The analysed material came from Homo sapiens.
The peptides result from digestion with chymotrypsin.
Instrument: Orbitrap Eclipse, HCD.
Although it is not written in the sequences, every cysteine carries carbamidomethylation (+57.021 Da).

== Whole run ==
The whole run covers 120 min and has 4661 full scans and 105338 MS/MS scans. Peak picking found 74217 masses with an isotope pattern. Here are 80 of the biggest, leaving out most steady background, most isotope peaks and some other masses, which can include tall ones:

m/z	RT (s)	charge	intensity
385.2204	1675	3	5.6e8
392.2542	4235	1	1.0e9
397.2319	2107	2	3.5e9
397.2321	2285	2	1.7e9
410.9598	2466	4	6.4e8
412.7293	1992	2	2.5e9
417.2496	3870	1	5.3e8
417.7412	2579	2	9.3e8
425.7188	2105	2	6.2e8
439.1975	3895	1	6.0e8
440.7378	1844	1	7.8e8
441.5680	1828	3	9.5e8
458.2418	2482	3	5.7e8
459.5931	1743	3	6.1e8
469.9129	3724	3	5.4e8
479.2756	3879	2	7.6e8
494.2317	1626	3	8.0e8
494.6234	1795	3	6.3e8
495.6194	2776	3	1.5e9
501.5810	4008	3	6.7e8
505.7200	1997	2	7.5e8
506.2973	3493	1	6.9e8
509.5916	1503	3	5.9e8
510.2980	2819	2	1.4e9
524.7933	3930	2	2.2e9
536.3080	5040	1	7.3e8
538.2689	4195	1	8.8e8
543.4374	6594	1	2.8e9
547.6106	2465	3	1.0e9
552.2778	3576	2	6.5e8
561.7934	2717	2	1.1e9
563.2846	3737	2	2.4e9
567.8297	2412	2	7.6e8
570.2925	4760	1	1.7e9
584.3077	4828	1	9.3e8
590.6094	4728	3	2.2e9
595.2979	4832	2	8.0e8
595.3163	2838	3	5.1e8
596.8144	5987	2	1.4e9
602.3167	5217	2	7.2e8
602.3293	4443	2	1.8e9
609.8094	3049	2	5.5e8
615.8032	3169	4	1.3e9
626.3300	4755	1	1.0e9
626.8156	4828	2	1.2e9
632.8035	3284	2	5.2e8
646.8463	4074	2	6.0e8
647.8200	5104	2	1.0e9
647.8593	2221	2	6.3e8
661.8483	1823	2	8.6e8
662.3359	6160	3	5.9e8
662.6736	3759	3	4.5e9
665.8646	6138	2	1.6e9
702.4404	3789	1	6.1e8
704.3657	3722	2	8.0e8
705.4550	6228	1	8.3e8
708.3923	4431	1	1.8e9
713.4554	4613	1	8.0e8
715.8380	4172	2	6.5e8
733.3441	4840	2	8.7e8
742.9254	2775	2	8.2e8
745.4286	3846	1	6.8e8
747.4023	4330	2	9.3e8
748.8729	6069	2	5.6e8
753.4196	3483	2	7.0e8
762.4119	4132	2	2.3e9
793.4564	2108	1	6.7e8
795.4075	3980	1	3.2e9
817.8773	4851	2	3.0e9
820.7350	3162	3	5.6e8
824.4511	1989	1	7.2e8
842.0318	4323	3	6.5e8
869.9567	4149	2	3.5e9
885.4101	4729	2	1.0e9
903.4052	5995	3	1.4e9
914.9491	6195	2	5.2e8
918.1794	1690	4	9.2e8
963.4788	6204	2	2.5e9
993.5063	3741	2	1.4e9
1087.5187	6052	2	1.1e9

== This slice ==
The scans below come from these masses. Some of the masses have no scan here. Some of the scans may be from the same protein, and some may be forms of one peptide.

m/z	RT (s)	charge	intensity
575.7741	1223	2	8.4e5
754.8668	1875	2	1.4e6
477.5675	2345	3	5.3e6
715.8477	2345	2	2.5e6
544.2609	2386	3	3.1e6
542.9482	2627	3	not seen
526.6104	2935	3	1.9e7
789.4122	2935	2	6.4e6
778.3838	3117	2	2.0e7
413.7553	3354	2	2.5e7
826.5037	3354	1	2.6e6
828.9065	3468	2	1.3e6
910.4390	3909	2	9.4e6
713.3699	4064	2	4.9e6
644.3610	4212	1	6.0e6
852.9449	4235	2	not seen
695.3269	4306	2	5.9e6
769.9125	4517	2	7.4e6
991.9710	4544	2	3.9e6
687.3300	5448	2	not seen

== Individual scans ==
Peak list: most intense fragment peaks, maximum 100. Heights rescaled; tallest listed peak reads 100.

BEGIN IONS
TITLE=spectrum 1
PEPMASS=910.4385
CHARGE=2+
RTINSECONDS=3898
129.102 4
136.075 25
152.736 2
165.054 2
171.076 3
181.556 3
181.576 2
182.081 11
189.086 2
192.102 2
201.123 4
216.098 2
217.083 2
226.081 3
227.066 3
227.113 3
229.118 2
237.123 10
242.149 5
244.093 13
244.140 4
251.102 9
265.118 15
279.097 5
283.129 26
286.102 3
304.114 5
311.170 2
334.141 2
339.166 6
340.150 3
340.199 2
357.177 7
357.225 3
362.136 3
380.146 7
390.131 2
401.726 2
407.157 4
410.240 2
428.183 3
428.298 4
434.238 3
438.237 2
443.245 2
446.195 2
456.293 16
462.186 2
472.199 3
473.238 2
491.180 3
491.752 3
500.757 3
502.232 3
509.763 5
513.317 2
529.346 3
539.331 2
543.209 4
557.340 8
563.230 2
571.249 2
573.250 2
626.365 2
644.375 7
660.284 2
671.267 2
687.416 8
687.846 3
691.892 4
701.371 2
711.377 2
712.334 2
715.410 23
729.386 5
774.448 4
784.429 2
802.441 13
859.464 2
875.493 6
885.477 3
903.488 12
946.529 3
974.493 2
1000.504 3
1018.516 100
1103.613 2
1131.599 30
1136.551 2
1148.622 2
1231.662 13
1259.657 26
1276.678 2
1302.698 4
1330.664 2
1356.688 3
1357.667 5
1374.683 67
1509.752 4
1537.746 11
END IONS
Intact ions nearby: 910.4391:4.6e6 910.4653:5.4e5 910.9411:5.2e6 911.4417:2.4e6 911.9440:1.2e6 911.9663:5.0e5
Match: SRIVTSASTDLQDYTY
Certainty: 99%
What each peak is: y1 at 182.081 | y2 at 283.129 | y3 at 446.195 | b2 at 244.140 | b3 at 357.225 | b4 at 456.293 | b5 at 557.340 | b6 at 644.375 | b7 at 715.410 | b8 at 802.441 | b8 2+ at 401.726 | b9 at 903.488 | b10 at 1018.516 | b10 2+ at 509.763 | b11 at 1131.599 | b12 at 1259.657 | b13 at 1374.683 | b13 2+ at 687.846 | b14 at 1537.746 | y2-H2O at 265.118 | y3-H2O at 428.183 | y4-H2O at 543.209 | y5-H2O at 671.267 | b2-NH3 at 227.113 | b3-NH3 at 340.199 | b5-H2O at 539.331 | b6-H2O at 626.365 | b8-H2O at 784.429 | b9-H2O at 885.477 | b9-H2O 2+ at 443.245 | b10-H2O at 1000.504 | b10-H2O 2+ at 500.757 | b13-NH3 at 1357.667 | a4 at 428.298 | a5 at 529.346 | a7 at 687.416 | a8 at 774.448 | a9 at 875.493 | a12 at 1231.662 | a14 at 1509.752 | int TS-H2O at 171.076 | int TS at 189.086 | int VT at 201.123 | int QD-CO at 216.098 | int TD at 217.083 | int DL at 229.118 | int LQ at 242.149 | int QD at 244.093 | int DY-CO at 251.102 | int DY at 279.097 | int STD-H2O at 286.102 | int STD at 304.114 | int DLQ at 357.177 | int DYT-H2O at 362.136 | int DYT at 380.146 | int QDY at 407.157 | imm. Y at 136.075

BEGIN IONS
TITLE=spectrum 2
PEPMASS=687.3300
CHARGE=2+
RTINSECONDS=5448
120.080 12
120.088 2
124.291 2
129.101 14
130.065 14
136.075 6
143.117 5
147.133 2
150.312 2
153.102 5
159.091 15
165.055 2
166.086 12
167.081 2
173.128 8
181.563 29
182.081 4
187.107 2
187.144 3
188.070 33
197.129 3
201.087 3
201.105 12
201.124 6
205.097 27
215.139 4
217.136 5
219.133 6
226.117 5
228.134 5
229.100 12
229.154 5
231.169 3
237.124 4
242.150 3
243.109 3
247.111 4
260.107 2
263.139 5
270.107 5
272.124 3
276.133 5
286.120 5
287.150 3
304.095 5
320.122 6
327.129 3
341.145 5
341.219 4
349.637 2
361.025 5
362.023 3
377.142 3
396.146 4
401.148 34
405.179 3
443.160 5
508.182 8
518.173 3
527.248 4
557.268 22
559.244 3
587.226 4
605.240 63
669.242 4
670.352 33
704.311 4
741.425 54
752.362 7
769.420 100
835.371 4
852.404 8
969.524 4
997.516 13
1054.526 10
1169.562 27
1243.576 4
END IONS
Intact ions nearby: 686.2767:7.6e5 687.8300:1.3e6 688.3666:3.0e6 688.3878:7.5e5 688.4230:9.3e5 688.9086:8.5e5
Match: RTSPDLVPMGDW
Certainty: 99%
What each peak is: y1 at 205.097 | y2 at 320.122 | y3 at 377.142 | y4 at 508.182 | y5 at 605.240 | y6 at 704.311 | b5 at 557.268 | b6 at 670.352 | b7 at 769.420 | b9 at 997.516 | b10 at 1054.526 | b11 at 1169.562 | y5-H2O at 587.226 | a7 at 741.425 | a9 at 969.524 | int VP at 197.129 | int PM-CO at 201.105 | int PM at 229.100 | int PMG at 286.120 | int MGD at 304.095 | int PMGD at 401.148 | imm. W at 159.091

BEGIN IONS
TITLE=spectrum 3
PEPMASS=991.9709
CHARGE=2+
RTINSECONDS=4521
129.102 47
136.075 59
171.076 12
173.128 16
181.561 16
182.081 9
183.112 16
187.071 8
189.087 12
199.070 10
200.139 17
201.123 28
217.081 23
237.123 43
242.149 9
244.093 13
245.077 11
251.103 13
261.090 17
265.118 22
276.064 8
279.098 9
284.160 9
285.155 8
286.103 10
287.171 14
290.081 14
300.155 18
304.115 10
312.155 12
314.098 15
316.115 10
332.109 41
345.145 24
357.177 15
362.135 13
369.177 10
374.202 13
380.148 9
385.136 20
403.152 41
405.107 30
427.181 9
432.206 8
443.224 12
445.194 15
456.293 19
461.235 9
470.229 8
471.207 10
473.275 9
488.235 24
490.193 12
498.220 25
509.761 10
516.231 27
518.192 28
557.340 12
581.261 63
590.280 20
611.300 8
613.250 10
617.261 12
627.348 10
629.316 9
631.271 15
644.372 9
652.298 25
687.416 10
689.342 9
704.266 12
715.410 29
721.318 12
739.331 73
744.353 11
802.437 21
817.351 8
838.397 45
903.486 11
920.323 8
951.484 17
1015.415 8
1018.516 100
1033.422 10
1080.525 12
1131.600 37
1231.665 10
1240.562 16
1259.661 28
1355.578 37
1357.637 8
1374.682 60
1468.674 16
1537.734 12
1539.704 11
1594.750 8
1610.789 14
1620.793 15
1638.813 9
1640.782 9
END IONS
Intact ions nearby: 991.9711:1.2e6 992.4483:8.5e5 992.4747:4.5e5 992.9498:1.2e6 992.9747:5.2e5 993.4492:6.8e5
Relative to scan 1, the neutral mass is about 163.06 Da heavier. Recurring here: scan 1's b8, b9, b10, b10 2+, b11, b12, b13 and y1.
Match: SRIVTSASTDLQDYTYY
Certainty: 99%
What each peak is: y1 at 182.081 | y2 at 345.145 | b4 at 456.293 | b5 at 557.340 | b6 at 644.372 | b7 at 715.410 | b8 at 802.437 | b9 at 903.486 | b10 at 1018.516 | b10 2+ at 509.761 | b11 at 1131.600 | b12 at 1259.661 | b13 at 1374.682 | b6-NH3 at 627.348 | b15-H2O at 1620.793 | a7 at 687.416 | a12 at 1231.665 | int STD-H2O at 286.103 | int STD at 304.115 | int DLQ at 357.177 | int DYT-H2O at 362.135 | int DYT at 380.148 | imm. Y at 136.075

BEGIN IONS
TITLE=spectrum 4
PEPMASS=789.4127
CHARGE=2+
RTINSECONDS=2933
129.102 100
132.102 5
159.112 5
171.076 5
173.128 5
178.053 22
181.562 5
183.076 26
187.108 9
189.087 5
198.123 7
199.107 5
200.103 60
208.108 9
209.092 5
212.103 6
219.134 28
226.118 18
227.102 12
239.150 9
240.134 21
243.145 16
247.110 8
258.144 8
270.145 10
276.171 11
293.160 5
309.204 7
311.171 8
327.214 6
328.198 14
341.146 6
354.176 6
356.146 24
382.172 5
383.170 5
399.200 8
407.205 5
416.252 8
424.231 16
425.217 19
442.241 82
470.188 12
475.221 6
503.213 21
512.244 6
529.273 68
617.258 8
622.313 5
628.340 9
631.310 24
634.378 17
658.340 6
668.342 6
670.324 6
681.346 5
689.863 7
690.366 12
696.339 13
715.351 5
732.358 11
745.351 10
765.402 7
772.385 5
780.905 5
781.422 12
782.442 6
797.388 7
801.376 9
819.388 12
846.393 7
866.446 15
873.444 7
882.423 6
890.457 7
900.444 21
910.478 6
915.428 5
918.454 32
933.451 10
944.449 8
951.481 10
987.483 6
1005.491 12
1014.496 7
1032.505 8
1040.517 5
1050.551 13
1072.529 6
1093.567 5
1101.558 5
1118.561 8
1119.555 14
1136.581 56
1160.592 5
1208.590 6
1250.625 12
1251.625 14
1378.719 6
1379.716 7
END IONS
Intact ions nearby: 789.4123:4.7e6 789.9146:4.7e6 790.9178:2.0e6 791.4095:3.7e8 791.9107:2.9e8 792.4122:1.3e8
Match: AQKNPEEFKTSVSL
Certainty: 99%
What each peak is: y1 at 132.102 | y2 at 219.134 | y6 at 634.378 | y8 at 910.478 | y10 at 1136.581 | y11 at 1250.625 | y12 at 1378.719 | y12 2+ at 689.863 | b2 at 200.103 | b3 at 328.198 | b4 at 442.241 | b6 at 668.342 | b7 at 797.388 | b8 at 944.449 | b9 at 1072.529 | y10-H2O at 1118.561 | y10-NH3 at 1119.555 | y12-NH3 2+ at 681.346 | b2-NH3 at 183.076 | b3-NH3 at 311.171 | b4-H2O at 424.231 | b4-NH3 at 425.217 | b13-NH3 2+ at 715.351 | p-NH3 2+ at 780.905 | int NPE at 341.146 | int PEE at 356.146 | int KTSV at 416.252 | int NPEE at 470.188 | int PEEF at 503.213 | int PEEFK at 631.310 | int PEEFKT at 732.358 | y11 isotope at 1251.625 | y12 isotope at 1379.716

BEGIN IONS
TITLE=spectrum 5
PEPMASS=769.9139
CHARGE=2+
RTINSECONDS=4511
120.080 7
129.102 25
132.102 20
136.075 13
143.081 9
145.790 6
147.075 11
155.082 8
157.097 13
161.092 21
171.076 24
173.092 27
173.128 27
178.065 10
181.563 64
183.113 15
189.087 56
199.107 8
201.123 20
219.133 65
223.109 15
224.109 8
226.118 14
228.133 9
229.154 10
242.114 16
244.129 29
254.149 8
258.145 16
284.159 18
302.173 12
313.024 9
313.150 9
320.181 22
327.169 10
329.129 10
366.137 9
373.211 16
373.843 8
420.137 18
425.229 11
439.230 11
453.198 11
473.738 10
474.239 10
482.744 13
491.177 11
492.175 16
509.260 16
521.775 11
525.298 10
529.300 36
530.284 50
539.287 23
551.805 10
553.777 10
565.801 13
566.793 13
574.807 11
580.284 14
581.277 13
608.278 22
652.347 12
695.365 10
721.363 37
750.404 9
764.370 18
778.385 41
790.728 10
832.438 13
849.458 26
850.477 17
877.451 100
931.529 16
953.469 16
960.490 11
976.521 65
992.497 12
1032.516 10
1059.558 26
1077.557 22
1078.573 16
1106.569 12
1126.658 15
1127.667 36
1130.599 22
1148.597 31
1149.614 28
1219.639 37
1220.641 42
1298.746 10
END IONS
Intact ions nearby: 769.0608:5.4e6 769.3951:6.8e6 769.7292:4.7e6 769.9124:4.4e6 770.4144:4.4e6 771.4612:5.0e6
Match: LNDQHLGVVTAATSL
Certainty: 99%
What each peak is: y1 at 132.102 | y2 at 219.133 | y3 at 320.181 | y10 at 931.529 | b2 at 228.133 | b5 at 608.278 | b6 at 721.363 | b7 at 778.385 | b8 at 877.451 | b8 2+ at 439.230 | b9 at 976.521 | b10 at 1077.557 | b10 2+ at 539.287 | b11 at 1148.597 | b11 2+ at 574.807 | b12 at 1219.639 | y2-H2O at 201.123 | y3-H2O at 302.173 | y4-H2O at 373.211 | b10-H2O at 1059.558 | b10-H2O 2+ at 530.284 | b11-H2O at 1130.599 | b11-H2O 2+ at 565.801 | b14-H2O 2+ at 695.365 | a5 at 580.284 | a8 at 849.458 | int GV-CO at 129.102 | int AA at 143.081 | int TA-H2O at 155.082 | int GV at 157.097 | int TS-CO at 161.092 | int TS-H2O at 171.076 | int TA at 173.092 | int TS at 189.087 | int TAA-H2O at 226.118 | int TAA at 244.129 | b12 isotope at 1220.641

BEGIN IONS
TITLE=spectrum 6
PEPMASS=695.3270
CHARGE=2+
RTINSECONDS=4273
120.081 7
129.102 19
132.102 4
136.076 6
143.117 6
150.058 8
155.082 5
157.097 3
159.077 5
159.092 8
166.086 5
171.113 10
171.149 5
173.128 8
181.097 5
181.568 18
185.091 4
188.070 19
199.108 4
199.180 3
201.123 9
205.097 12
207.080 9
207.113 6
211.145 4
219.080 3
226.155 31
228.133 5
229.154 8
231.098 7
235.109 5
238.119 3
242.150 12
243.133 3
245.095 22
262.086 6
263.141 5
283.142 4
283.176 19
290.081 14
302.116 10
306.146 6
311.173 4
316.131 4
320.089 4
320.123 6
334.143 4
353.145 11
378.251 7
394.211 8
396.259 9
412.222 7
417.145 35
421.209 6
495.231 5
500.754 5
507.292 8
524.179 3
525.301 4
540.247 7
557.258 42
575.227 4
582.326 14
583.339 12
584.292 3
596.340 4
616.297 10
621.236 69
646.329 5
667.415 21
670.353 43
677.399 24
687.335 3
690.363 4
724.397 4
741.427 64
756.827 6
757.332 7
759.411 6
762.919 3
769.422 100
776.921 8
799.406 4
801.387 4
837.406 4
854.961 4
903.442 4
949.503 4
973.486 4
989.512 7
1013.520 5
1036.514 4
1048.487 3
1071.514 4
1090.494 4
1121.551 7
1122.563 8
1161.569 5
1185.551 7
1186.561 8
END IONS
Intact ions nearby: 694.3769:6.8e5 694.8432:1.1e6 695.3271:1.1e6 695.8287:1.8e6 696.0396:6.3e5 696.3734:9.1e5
Against scan 2, the neutral mass is about 15.99 Da heavier. Shared peaks include that scan's b5, b6, b7, y1 and y2. Moved by the same mass: scan 2's b9 to 1013.520, b11 to 1185.551, y4 to 524.179, y5 to 621.236.
Match: RTSPDLVPM[+15.9949]GDW
Certainty: 99%
What each peak is: y1 at 205.097 | y2 at 320.123 | y4 at 524.179 | y5 at 621.236 | b5 at 557.258 | b6 at 670.353 | b7 at 769.422 | b9 at 1013.520 | b11 at 1185.551 | y2-H2O at 302.116 | b5-NH3 at 540.247 | b11-CH4SO at 1121.551 | a7 at 741.427 | int M[+15.9949]GD at 320.089 | int PM[+15.9949]GD at 417.145 | imm. W at 159.092 | b11-CH4SO isotope at 1122.563 | b11 isotope at 1186.561

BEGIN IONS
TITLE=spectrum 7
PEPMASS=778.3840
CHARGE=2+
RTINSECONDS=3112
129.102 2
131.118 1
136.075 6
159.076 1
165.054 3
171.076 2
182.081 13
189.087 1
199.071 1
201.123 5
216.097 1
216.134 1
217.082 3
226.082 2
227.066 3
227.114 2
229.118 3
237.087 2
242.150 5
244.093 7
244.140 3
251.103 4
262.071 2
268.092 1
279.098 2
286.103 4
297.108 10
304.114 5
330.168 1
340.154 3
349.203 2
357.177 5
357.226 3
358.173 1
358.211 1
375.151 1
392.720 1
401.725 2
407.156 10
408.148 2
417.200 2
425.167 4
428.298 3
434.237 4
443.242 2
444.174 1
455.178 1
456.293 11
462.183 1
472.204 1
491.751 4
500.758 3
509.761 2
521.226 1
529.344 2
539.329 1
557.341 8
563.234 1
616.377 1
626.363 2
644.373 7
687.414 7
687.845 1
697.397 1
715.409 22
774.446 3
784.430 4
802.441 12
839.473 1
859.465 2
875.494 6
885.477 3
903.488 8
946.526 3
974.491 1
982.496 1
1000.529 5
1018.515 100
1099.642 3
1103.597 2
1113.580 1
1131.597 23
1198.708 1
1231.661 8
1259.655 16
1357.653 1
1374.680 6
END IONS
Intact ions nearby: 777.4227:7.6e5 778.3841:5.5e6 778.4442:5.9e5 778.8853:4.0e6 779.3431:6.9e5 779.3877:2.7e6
Relative to scan 1, the neutral mass is about 264.11 Da lighter. Recurring here: that scan's b9, b10, b10 2+, b11, b12, b13, b13 2+ and y1.
Match: SRIVTSASTDLQDY
Certainty: 99%
What each peak is: y1 at 182.081 | y2 at 297.108 | y3 at 425.167 | b2 at 244.140 | b3 at 357.226 | b4 at 456.293 | b5 at 557.341 | b6 at 644.373 | b7 at 715.409 | b7 2+ at 358.211 | b8 at 802.441 | b8 2+ at 401.725 | b9 at 903.488 | b10 at 1018.515 | b10 2+ at 509.761 | b11 at 1131.597 | b12 at 1259.655 | b13 at 1374.680 | b13 2+ at 687.845 | y2-H2O at 279.098 | y3-H2O at 407.156 | y4-NH3 at 521.226 | b2-NH3 at 227.114 | b5-H2O at 539.329 | b6-H2O at 626.363 | b7-H2O at 697.397 | b7-H2O 2+ at 349.203 | b8-H2O at 784.430 | b8-H2O 2+ at 392.720 | b9-H2O at 885.477 | b9-H2O 2+ at 443.242 | b10-H2O 2+ at 500.758 | b11-H2O at 1113.580 | b13-NH3 at 1357.653 | a4 at 428.298 | a5 at 529.344 | a6 at 616.377 | a7 at 687.414 | a8 at 774.446 | a9 at 875.494 | a11 at 1103.597 | a12 at 1231.661 | int SA at 159.076 | int TS-H2O at 171.076 | int TS at 189.087 | int TD-H2O at 199.071 | int VT at 201.123 | int QD-CO at 216.097 | int TD at 217.082 | int DL at 229.118 | int LQ at 242.150 | int QD at 244.093 | int STD-H2O at 286.103 | int STD at 304.114 | int TDL at 330.168 | int DLQ at 357.177 | int ASTD at 375.151 | int STDL at 417.200 | int DLQD at 472.204 | imm. Y at 136.075

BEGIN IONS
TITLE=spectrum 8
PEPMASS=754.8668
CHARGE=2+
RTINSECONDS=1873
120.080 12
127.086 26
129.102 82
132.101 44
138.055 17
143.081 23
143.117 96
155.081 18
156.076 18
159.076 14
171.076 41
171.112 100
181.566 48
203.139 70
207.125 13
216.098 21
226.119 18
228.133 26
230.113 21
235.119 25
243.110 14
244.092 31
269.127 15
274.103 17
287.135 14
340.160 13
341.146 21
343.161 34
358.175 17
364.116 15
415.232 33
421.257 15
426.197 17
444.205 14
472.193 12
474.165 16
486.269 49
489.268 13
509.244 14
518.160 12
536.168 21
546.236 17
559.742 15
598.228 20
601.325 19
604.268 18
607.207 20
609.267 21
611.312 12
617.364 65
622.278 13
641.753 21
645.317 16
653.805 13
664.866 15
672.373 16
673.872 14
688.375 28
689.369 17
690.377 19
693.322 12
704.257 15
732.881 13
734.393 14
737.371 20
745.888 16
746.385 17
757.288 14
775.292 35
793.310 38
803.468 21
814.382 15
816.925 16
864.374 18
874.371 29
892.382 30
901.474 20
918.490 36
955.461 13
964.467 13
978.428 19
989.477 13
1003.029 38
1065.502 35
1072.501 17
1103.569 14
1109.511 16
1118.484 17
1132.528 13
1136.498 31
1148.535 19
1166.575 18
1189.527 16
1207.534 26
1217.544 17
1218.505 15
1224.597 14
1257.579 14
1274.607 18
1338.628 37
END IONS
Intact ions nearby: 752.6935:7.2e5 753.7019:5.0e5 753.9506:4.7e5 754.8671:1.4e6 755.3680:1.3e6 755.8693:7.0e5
Match: VAGDTM[+15.9949]DSVKQSAAL
Certainty: 99%
What each peak is: y1 at 132.101 | y2 at 203.139 | y5 at 489.268 | y6 at 617.364 | y8 at 803.468 | y9 at 918.490 | y11 at 1166.575 | y13 at 1338.628 | b2 at 171.112 | b3 at 228.133 | b4 at 343.161 | b5 at 444.205 | b8 at 793.310 | b9 at 892.382 | b11 at 1148.535 | b13 2+ at 653.805 | y9-NH3 at 901.474 | b5-H2O at 426.197 | b8-H2O at 775.292 | b9-H2O at 874.371 | b12-H2O at 1217.544 | b12-H2O 2+ at 609.267 | a2 at 143.117 | a9 at 864.374 | int SAA at 230.113 | int AGD at 244.092 | int QSA-H2O at 269.127 | int GDT at 274.103 | int QSA at 287.135 | int QSAA at 358.175 | int DTM[+15.9949] at 364.116 | int KQSA at 415.232

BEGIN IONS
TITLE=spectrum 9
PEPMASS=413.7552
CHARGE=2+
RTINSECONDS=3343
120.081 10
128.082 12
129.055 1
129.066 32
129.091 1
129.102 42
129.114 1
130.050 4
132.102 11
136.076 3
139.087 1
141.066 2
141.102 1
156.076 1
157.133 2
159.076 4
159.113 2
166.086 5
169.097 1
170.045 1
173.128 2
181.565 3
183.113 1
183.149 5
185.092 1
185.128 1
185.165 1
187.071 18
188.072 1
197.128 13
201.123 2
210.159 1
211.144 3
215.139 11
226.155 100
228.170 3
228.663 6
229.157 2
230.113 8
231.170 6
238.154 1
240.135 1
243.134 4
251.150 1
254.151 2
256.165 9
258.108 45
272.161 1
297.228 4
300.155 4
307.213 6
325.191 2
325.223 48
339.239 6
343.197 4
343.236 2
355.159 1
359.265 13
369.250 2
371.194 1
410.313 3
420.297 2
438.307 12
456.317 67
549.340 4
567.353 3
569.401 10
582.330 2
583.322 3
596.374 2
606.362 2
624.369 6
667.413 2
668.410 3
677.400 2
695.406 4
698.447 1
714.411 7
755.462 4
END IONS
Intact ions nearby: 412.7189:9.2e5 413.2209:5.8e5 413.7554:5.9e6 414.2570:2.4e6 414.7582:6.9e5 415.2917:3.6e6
Match: AGEIPKVL
Certainty: 99%
What each peak is: y1 at 132.102 | y2 at 231.170 | y3 at 359.265 | y4 at 456.317 | y4 2+ at 228.663 | y5 at 569.401 | y6 at 698.447 | y7 at 755.462 | b2 at 129.066 | b3 at 258.108 | b4 at 371.194 | b7 at 695.406 | y4-H2O at 438.307 | b7-H2O at 677.400 | a3 at 230.113 | a4 at 343.197 | a7 at 667.413 | int GEI at 300.155 | int PKV at 325.223 | int IPK at 339.239

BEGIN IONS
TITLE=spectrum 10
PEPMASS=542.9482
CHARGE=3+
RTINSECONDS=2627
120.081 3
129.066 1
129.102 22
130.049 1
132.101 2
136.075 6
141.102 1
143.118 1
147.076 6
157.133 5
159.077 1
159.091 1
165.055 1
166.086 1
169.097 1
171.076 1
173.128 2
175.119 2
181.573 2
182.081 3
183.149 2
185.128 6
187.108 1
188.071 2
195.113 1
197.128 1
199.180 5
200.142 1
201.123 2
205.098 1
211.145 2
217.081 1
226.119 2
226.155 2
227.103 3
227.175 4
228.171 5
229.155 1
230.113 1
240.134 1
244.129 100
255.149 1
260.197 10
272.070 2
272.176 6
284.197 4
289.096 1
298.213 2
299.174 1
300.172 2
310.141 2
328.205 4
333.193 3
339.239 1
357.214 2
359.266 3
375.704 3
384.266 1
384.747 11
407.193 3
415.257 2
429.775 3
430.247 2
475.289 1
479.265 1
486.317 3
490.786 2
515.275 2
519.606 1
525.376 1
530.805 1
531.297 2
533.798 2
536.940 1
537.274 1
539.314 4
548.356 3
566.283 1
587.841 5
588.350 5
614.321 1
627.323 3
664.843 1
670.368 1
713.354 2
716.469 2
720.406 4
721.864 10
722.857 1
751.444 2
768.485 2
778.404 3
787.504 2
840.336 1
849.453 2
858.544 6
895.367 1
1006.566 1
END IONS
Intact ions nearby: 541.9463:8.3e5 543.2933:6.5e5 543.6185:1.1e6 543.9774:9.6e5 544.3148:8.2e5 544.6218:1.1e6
Match: QCYPPPDPAVRGRL as its M+1 isotope
Certainty: 85%
Other possibilities: ALNERGHEGDFLIR, probability 5%
Different peptides fit this precursor.
What each peak is, taking the likeliest candidate: y1 at 132.101 | y7 at 768.485 | y7 2+ at 384.747 | y9 2+ at 490.786 | y10 2+ at 539.314 | y11 2+ at 587.841 | b2 at 289.096 | y10-NH3 2+ at 530.805 | b2-NH3 at 272.070 | b7-H2O at 840.336 | p-NH3 3+ at 536.940 | imm. Y at 136.075 | p-NH3 3+ isotope at 537.274

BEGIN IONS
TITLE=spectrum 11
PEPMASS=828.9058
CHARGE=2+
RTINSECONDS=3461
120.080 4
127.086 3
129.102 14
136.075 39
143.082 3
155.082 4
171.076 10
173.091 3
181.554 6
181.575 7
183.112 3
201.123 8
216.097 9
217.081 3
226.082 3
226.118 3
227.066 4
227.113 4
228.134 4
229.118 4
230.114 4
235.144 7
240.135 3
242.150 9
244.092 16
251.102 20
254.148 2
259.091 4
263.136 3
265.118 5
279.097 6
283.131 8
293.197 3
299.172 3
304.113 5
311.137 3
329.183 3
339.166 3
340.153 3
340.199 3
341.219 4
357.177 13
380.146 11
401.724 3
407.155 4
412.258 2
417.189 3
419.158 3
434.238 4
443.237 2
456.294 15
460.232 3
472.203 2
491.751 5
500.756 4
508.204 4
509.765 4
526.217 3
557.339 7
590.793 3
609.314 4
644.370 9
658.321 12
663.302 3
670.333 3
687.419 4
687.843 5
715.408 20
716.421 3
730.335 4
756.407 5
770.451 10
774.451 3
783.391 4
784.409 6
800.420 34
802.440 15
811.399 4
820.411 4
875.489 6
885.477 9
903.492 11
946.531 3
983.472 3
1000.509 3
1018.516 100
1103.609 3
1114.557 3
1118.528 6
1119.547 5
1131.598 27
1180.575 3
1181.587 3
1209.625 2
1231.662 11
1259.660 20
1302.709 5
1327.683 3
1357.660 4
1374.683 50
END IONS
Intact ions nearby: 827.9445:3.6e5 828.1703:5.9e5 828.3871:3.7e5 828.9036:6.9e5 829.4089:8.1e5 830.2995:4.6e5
Against scan 7, the neutral mass is about 101.04 Da heavier. Recurring here: that scan's b8 2+, b9, b10, b10 2+, b11, b12, b13 and b13 2+. Moved by the same mass: that scan's y1 to 283.131 (y2 here), y3 to 526.217 (y4 here).
Match: SRIVTSASTDLQDYT
Certainty: 99%
What each peak is: y2 at 283.131 | y4 at 526.217 | b4 at 456.294 | b5 at 557.339 | b6 at 644.370 | b7 at 715.408 | b8 at 802.440 | b8 2+ at 401.724 | b9 at 903.492 | b10 at 1018.516 | b10 2+ at 509.765 | b11 at 1131.598 | b12 at 1259.660 | b13 at 1374.683 | b13 2+ at 687.843 | y2-H2O at 265.118 | y3-H2O at 380.146 | y4-H2O at 508.204 | b2-NH3 at 227.113 | b3-NH3 at 340.199 | b9-H2O at 885.477 | b9-H2O 2+ at 443.237 | b10-H2O at 1000.509 | b10-H2O 2+ at 500.756 | b11-NH3 at 1114.557 | b13-NH3 at 1357.660 | a8 at 774.451 | a9 at 875.489 | a11 at 1103.609 | a12 at 1231.662 | int VT-H2O at 183.112 | int VT at 201.123 | int QD-CO at 216.097 | int TD at 217.081 | int DL at 229.118 | int LQ at 242.150 | int QD at 244.092 | int DY-CO at 251.102 | int DY at 279.097 | int STD at 304.113 | int DLQ at 357.177 | int QDY at 407.155 | int DLQD at 472.203 | imm. Y at 136.075

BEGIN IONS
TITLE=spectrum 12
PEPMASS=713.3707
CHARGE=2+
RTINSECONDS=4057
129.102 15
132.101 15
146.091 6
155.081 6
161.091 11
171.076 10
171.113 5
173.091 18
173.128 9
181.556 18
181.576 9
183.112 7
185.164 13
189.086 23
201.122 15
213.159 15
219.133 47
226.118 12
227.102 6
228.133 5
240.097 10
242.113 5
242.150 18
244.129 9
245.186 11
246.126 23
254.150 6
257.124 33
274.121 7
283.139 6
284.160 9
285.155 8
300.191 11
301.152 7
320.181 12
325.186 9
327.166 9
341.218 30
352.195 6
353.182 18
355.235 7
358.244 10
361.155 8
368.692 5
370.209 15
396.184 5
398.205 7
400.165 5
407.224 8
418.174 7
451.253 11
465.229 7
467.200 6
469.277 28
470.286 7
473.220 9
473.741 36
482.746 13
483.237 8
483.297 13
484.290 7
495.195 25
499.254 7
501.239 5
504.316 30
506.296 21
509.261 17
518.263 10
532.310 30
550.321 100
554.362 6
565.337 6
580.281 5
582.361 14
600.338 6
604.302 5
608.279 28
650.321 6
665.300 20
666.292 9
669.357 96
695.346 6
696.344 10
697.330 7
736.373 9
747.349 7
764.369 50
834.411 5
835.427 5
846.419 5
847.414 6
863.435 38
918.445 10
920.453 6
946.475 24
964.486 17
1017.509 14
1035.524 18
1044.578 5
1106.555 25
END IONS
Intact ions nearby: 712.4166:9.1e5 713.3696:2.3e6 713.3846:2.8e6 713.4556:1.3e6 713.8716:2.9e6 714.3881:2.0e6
Compared with scan 5, this peptide measures about 113.09 Da lighter. Shared peaks include scan 5's y1, y2 and y3. Shifted by that mass: scan 5's b5 to 495.195 (b4 here), b6 to 608.279 (b5 here), b7 to 665.300 (b6 here), b8 to 764.369 (b7 here), b9 to 863.435 (b8 here).
Match: NDQHLGVVTAATSL
Certainty: 99%
What each peak is: y1 at 132.101 | y2 at 219.133 | y3 at 320.181 | b4 at 495.195 | b5 at 608.279 | b6 at 665.300 | b7 at 764.369 | b8 at 863.435 | b9 at 964.486 | b9 2+ at 482.746 | b10 at 1035.524 | b10 2+ at 518.263 | b11 at 1106.555 | b12 2+ at 604.302 | y2-H2O at 201.122 | b7-NH3 at 747.349 | b9-H2O at 946.475 | b9-H2O 2+ at 473.741 | b10-H2O at 1017.509 | b10-H2O 2+ at 509.261 | a4 at 467.200 | a5 at 580.281 | a7 at 736.373 | int TAA-H2O at 226.118 | int TAA at 244.129 | int VVT at 300.191

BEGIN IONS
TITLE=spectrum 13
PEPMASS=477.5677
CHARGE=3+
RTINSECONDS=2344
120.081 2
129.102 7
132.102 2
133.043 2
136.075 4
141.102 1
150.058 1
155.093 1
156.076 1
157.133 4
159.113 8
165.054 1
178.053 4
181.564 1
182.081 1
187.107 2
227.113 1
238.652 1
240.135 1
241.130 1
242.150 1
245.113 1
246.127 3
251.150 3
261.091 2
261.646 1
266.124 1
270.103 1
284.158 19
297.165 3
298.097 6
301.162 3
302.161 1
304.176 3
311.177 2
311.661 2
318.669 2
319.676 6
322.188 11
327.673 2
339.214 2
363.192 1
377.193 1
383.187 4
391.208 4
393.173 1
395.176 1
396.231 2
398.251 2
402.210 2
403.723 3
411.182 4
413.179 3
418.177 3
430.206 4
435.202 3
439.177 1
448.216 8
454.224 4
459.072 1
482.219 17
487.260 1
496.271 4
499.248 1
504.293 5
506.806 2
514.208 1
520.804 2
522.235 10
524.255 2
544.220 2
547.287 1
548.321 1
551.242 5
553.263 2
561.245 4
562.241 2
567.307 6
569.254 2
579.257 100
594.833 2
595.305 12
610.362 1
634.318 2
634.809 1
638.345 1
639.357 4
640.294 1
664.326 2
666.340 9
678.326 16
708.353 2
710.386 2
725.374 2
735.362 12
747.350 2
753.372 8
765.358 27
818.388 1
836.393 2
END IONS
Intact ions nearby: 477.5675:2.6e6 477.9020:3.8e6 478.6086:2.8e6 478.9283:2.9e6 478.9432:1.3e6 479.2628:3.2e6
Match: ALHCIASVGSREM
Certainty: 99%
What each peak is: y1 at 150.058 | y3 at 435.202 | y4 at 522.235 | y5 at 579.257 | y6 at 678.326 | y7 at 765.358 | y8 at 836.393 | b3 at 322.188 | b4 at 482.219 | b5 at 595.305 | b6 at 666.340 | b7 at 753.372 | b7 2+ at 377.193 | y2-H2O at 261.091 | y3-NH3 at 418.177 | y5-H2O at 561.245 | y7-H2O at 747.350 | y8-H2O at 818.388 | b3-H2O at 304.176 | b7-H2O at 735.362 | a2 at 157.133 | a4 at 454.224 | a5 at 567.307 | a6 at 638.345 | a7 at 725.374 | int SV-CO at 159.113 | int SV at 187.107 | int LH at 251.150 | int HC-CO at 270.103 | int HC at 298.097 | int GSR at 301.162 | int LHC at 411.182 | int GSRE at 430.206 | imm. C(cam) at 133.043

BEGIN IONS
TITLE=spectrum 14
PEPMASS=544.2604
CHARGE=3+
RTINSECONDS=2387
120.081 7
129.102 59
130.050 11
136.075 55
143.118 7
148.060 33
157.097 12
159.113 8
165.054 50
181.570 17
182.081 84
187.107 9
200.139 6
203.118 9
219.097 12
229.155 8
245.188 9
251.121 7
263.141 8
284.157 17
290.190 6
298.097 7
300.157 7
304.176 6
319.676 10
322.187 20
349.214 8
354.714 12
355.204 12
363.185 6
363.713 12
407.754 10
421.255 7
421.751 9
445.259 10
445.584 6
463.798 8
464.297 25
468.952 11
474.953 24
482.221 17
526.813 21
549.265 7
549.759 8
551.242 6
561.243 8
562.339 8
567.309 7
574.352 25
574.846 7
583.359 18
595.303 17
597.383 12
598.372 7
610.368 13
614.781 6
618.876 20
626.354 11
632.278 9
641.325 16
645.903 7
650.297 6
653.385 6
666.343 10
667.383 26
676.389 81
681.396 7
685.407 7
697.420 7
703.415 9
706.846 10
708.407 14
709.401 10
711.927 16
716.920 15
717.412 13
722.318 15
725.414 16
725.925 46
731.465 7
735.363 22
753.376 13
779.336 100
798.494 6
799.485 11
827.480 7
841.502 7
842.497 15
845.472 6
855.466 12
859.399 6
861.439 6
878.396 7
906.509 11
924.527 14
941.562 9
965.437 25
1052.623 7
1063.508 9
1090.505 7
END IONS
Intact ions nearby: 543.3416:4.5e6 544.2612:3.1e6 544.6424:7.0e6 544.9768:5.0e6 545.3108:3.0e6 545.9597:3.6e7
Relative to scan 13, the neutral mass is about 200.08 Da heavier. The peaks in common include scan 13's b3, b4, b5, b6 and b7. Shifted by that mass: scan 13's y4 to 722.318 (y6 here), y5 to 779.336 (y7 here), y6 to 878.396 (y8 here), y7 to 965.437 (y9 here).
Match: ALHCIASVGSREMAE
Certainty: 99%
What each peak is: y1 at 148.060 | y2 at 219.097 | y6 at 722.318 | y7 at 779.336 | y8 at 878.396 | y9 at 965.437 | b3 at 322.187 | b4 at 482.221 | b5 at 595.303 | b6 at 666.343 | b7 at 753.376 | b12 2+ at 641.325 | b13 2+ at 706.846 | y1-H2O at 130.050 | b3-H2O at 304.176 | b7-H2O at 735.363 | a5 at 567.309

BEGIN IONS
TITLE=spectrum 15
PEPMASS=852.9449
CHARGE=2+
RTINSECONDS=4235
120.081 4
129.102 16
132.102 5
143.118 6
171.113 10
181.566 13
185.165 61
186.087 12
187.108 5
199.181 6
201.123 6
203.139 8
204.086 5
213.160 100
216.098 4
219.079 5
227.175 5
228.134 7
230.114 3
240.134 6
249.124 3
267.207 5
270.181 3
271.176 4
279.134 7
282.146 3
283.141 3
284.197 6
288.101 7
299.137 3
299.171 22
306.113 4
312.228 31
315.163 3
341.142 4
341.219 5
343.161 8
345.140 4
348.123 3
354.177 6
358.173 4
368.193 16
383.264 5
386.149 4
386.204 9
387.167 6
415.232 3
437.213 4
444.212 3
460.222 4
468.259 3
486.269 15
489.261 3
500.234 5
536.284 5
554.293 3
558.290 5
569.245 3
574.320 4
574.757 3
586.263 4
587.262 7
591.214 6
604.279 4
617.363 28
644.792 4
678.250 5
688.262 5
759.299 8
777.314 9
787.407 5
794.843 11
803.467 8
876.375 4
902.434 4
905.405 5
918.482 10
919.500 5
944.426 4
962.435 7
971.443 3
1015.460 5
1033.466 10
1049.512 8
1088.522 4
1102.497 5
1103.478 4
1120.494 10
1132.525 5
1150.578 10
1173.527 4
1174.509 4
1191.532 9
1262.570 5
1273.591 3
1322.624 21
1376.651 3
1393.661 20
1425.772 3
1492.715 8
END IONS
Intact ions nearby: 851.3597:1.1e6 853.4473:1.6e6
Compared with scan 8, this peptide measures about 196.16 Da heavier. Recurring here: that scan's y1, y2, y5, y6, y8 and y9. Moved by the same mass: scan 8's b9 to 1088.522 (b11 here).
Match: VLVAGDTMDSVKQSAAL
Certainty: 99%
What each peak is: y1 at 132.102 | y2 at 203.139 | y5 at 489.261 | y6 at 617.363 | y8 at 803.467 | y9 at 918.482 | y10 at 1049.512 | y11 at 1150.578 | y13 at 1322.624 | y14 at 1393.661 | y15 at 1492.715 | b2 at 213.160 | b3 at 312.228 | b4 at 383.264 | b8 at 787.407 | b9 at 902.434 | b11 at 1088.522 | y14-NH3 at 1376.651 | b10-H2O at 971.443 | a2 at 185.165 | int VA-CO at 143.118 | int VA at 171.113 | int SV at 187.108 | int QS at 216.098 | int VAG at 228.134 | int SAA at 230.114 | int LVA at 284.197 | int LVAG at 341.219 | int VAGD at 343.161 | int AGDT at 345.140 | int DTM at 348.123 | int QSAA at 358.173 | int KQSA at 415.232

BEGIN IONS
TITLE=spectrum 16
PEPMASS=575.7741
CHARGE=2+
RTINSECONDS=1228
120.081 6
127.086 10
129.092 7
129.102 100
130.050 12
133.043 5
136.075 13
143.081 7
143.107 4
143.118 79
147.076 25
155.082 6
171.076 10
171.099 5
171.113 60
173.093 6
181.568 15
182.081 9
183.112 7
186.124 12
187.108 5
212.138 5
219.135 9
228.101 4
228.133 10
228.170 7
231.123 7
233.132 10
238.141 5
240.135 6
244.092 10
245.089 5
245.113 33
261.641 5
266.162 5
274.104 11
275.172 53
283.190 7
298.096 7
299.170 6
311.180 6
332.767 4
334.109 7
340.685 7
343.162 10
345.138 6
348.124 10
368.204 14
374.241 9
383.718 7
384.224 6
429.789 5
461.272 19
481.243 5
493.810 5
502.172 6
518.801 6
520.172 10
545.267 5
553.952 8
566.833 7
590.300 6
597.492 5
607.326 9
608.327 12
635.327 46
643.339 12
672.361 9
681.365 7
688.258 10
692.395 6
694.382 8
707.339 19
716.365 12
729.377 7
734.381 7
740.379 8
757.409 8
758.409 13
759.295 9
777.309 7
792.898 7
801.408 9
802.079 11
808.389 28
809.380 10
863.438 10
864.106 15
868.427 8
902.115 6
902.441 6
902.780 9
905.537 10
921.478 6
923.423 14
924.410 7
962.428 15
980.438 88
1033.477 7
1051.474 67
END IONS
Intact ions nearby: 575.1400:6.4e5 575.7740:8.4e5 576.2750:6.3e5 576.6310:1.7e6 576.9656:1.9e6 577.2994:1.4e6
Compared with scan 8, the neutral mass is about 358.19 Da lighter. Recurring here: that scan's b2, b3 and b4. Shifted by that mass: scan 8's y11 to 808.389 (y7 here), y13 to 980.438 (y9 here).
Match: VAGDTMDSVKQ
Certainty: 99%
What each peak is: y1 at 147.076 | y2 at 275.172 | y3 at 374.241 | y4 at 461.272 | y6 at 707.339 | y7 at 808.389 | y8 at 923.423 | y9 at 980.438 | y10 at 1051.474 | b2 at 171.113 | b3 at 228.133 | b4 at 343.162 | b8 at 777.309 | y1-NH3 at 130.050 | y9-H2O at 962.428 | y10-H2O at 1033.477 | b8-H2O at 759.295 | a2 at 143.118 | int SV at 187.108 | int VK at 228.170 | int AGD at 244.092 | int GDT at 274.104 | int MDS at 334.109 | int AGDT at 345.138 | int DTM at 348.124

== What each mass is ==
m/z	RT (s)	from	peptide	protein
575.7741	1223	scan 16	VAGDTMDSVKQ	AP2A2
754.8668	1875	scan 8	VAGDTM[+15.9949]DSVKQSAAL	AP2A2
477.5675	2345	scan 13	ALHCIASVGSREM	AP2A2
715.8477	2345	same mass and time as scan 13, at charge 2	ALHCIASVGSREM	AP2A2
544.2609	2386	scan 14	ALHCIASVGSREMAE	AP2A2
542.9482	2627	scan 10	QCYPPPDPAVRGRL as its M+1 isotope	AP2A2
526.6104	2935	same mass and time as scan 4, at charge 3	AQKNPEEFKTSVSL	AP2A2
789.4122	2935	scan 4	AQKNPEEFKTSVSL	AP2A2
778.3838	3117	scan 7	SRIVTSASTDLQDY	AP2A2
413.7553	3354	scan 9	AGEIPKVL	AP2A2
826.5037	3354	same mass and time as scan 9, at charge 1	AGEIPKVL	AP2A2
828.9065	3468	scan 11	SRIVTSASTDLQDYT	AP2A2
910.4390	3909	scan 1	SRIVTSASTDLQDYTY	AP2A2
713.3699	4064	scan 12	NDQHLGVVTAATSL	AP2A2
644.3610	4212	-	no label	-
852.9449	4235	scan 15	VLVAGDTMDSVKQSAAL	AP2A2
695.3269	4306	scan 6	RTSPDLVPM[+15.9949]GDW	AP2A2
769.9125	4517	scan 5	LNDQHLGVVTAATSL	AP2A2
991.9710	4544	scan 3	SRIVTSASTDLQDYTYY	AP2A2
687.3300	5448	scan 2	RTSPDLVPMGDW	AP2A2

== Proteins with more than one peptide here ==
- Scans 1, 2, 3, 4, 5, 6, 7, 8, 9, 10, 11, 12, 13, 14, 15 and 16: 15 peptides of AP-2 complex subunit alpha-2 (AP2A2, O94973). These scans cover residues 131-145, 148-170, 177-188, 196-210, 215-228, 234-250 and 266-279 of its 939 residues.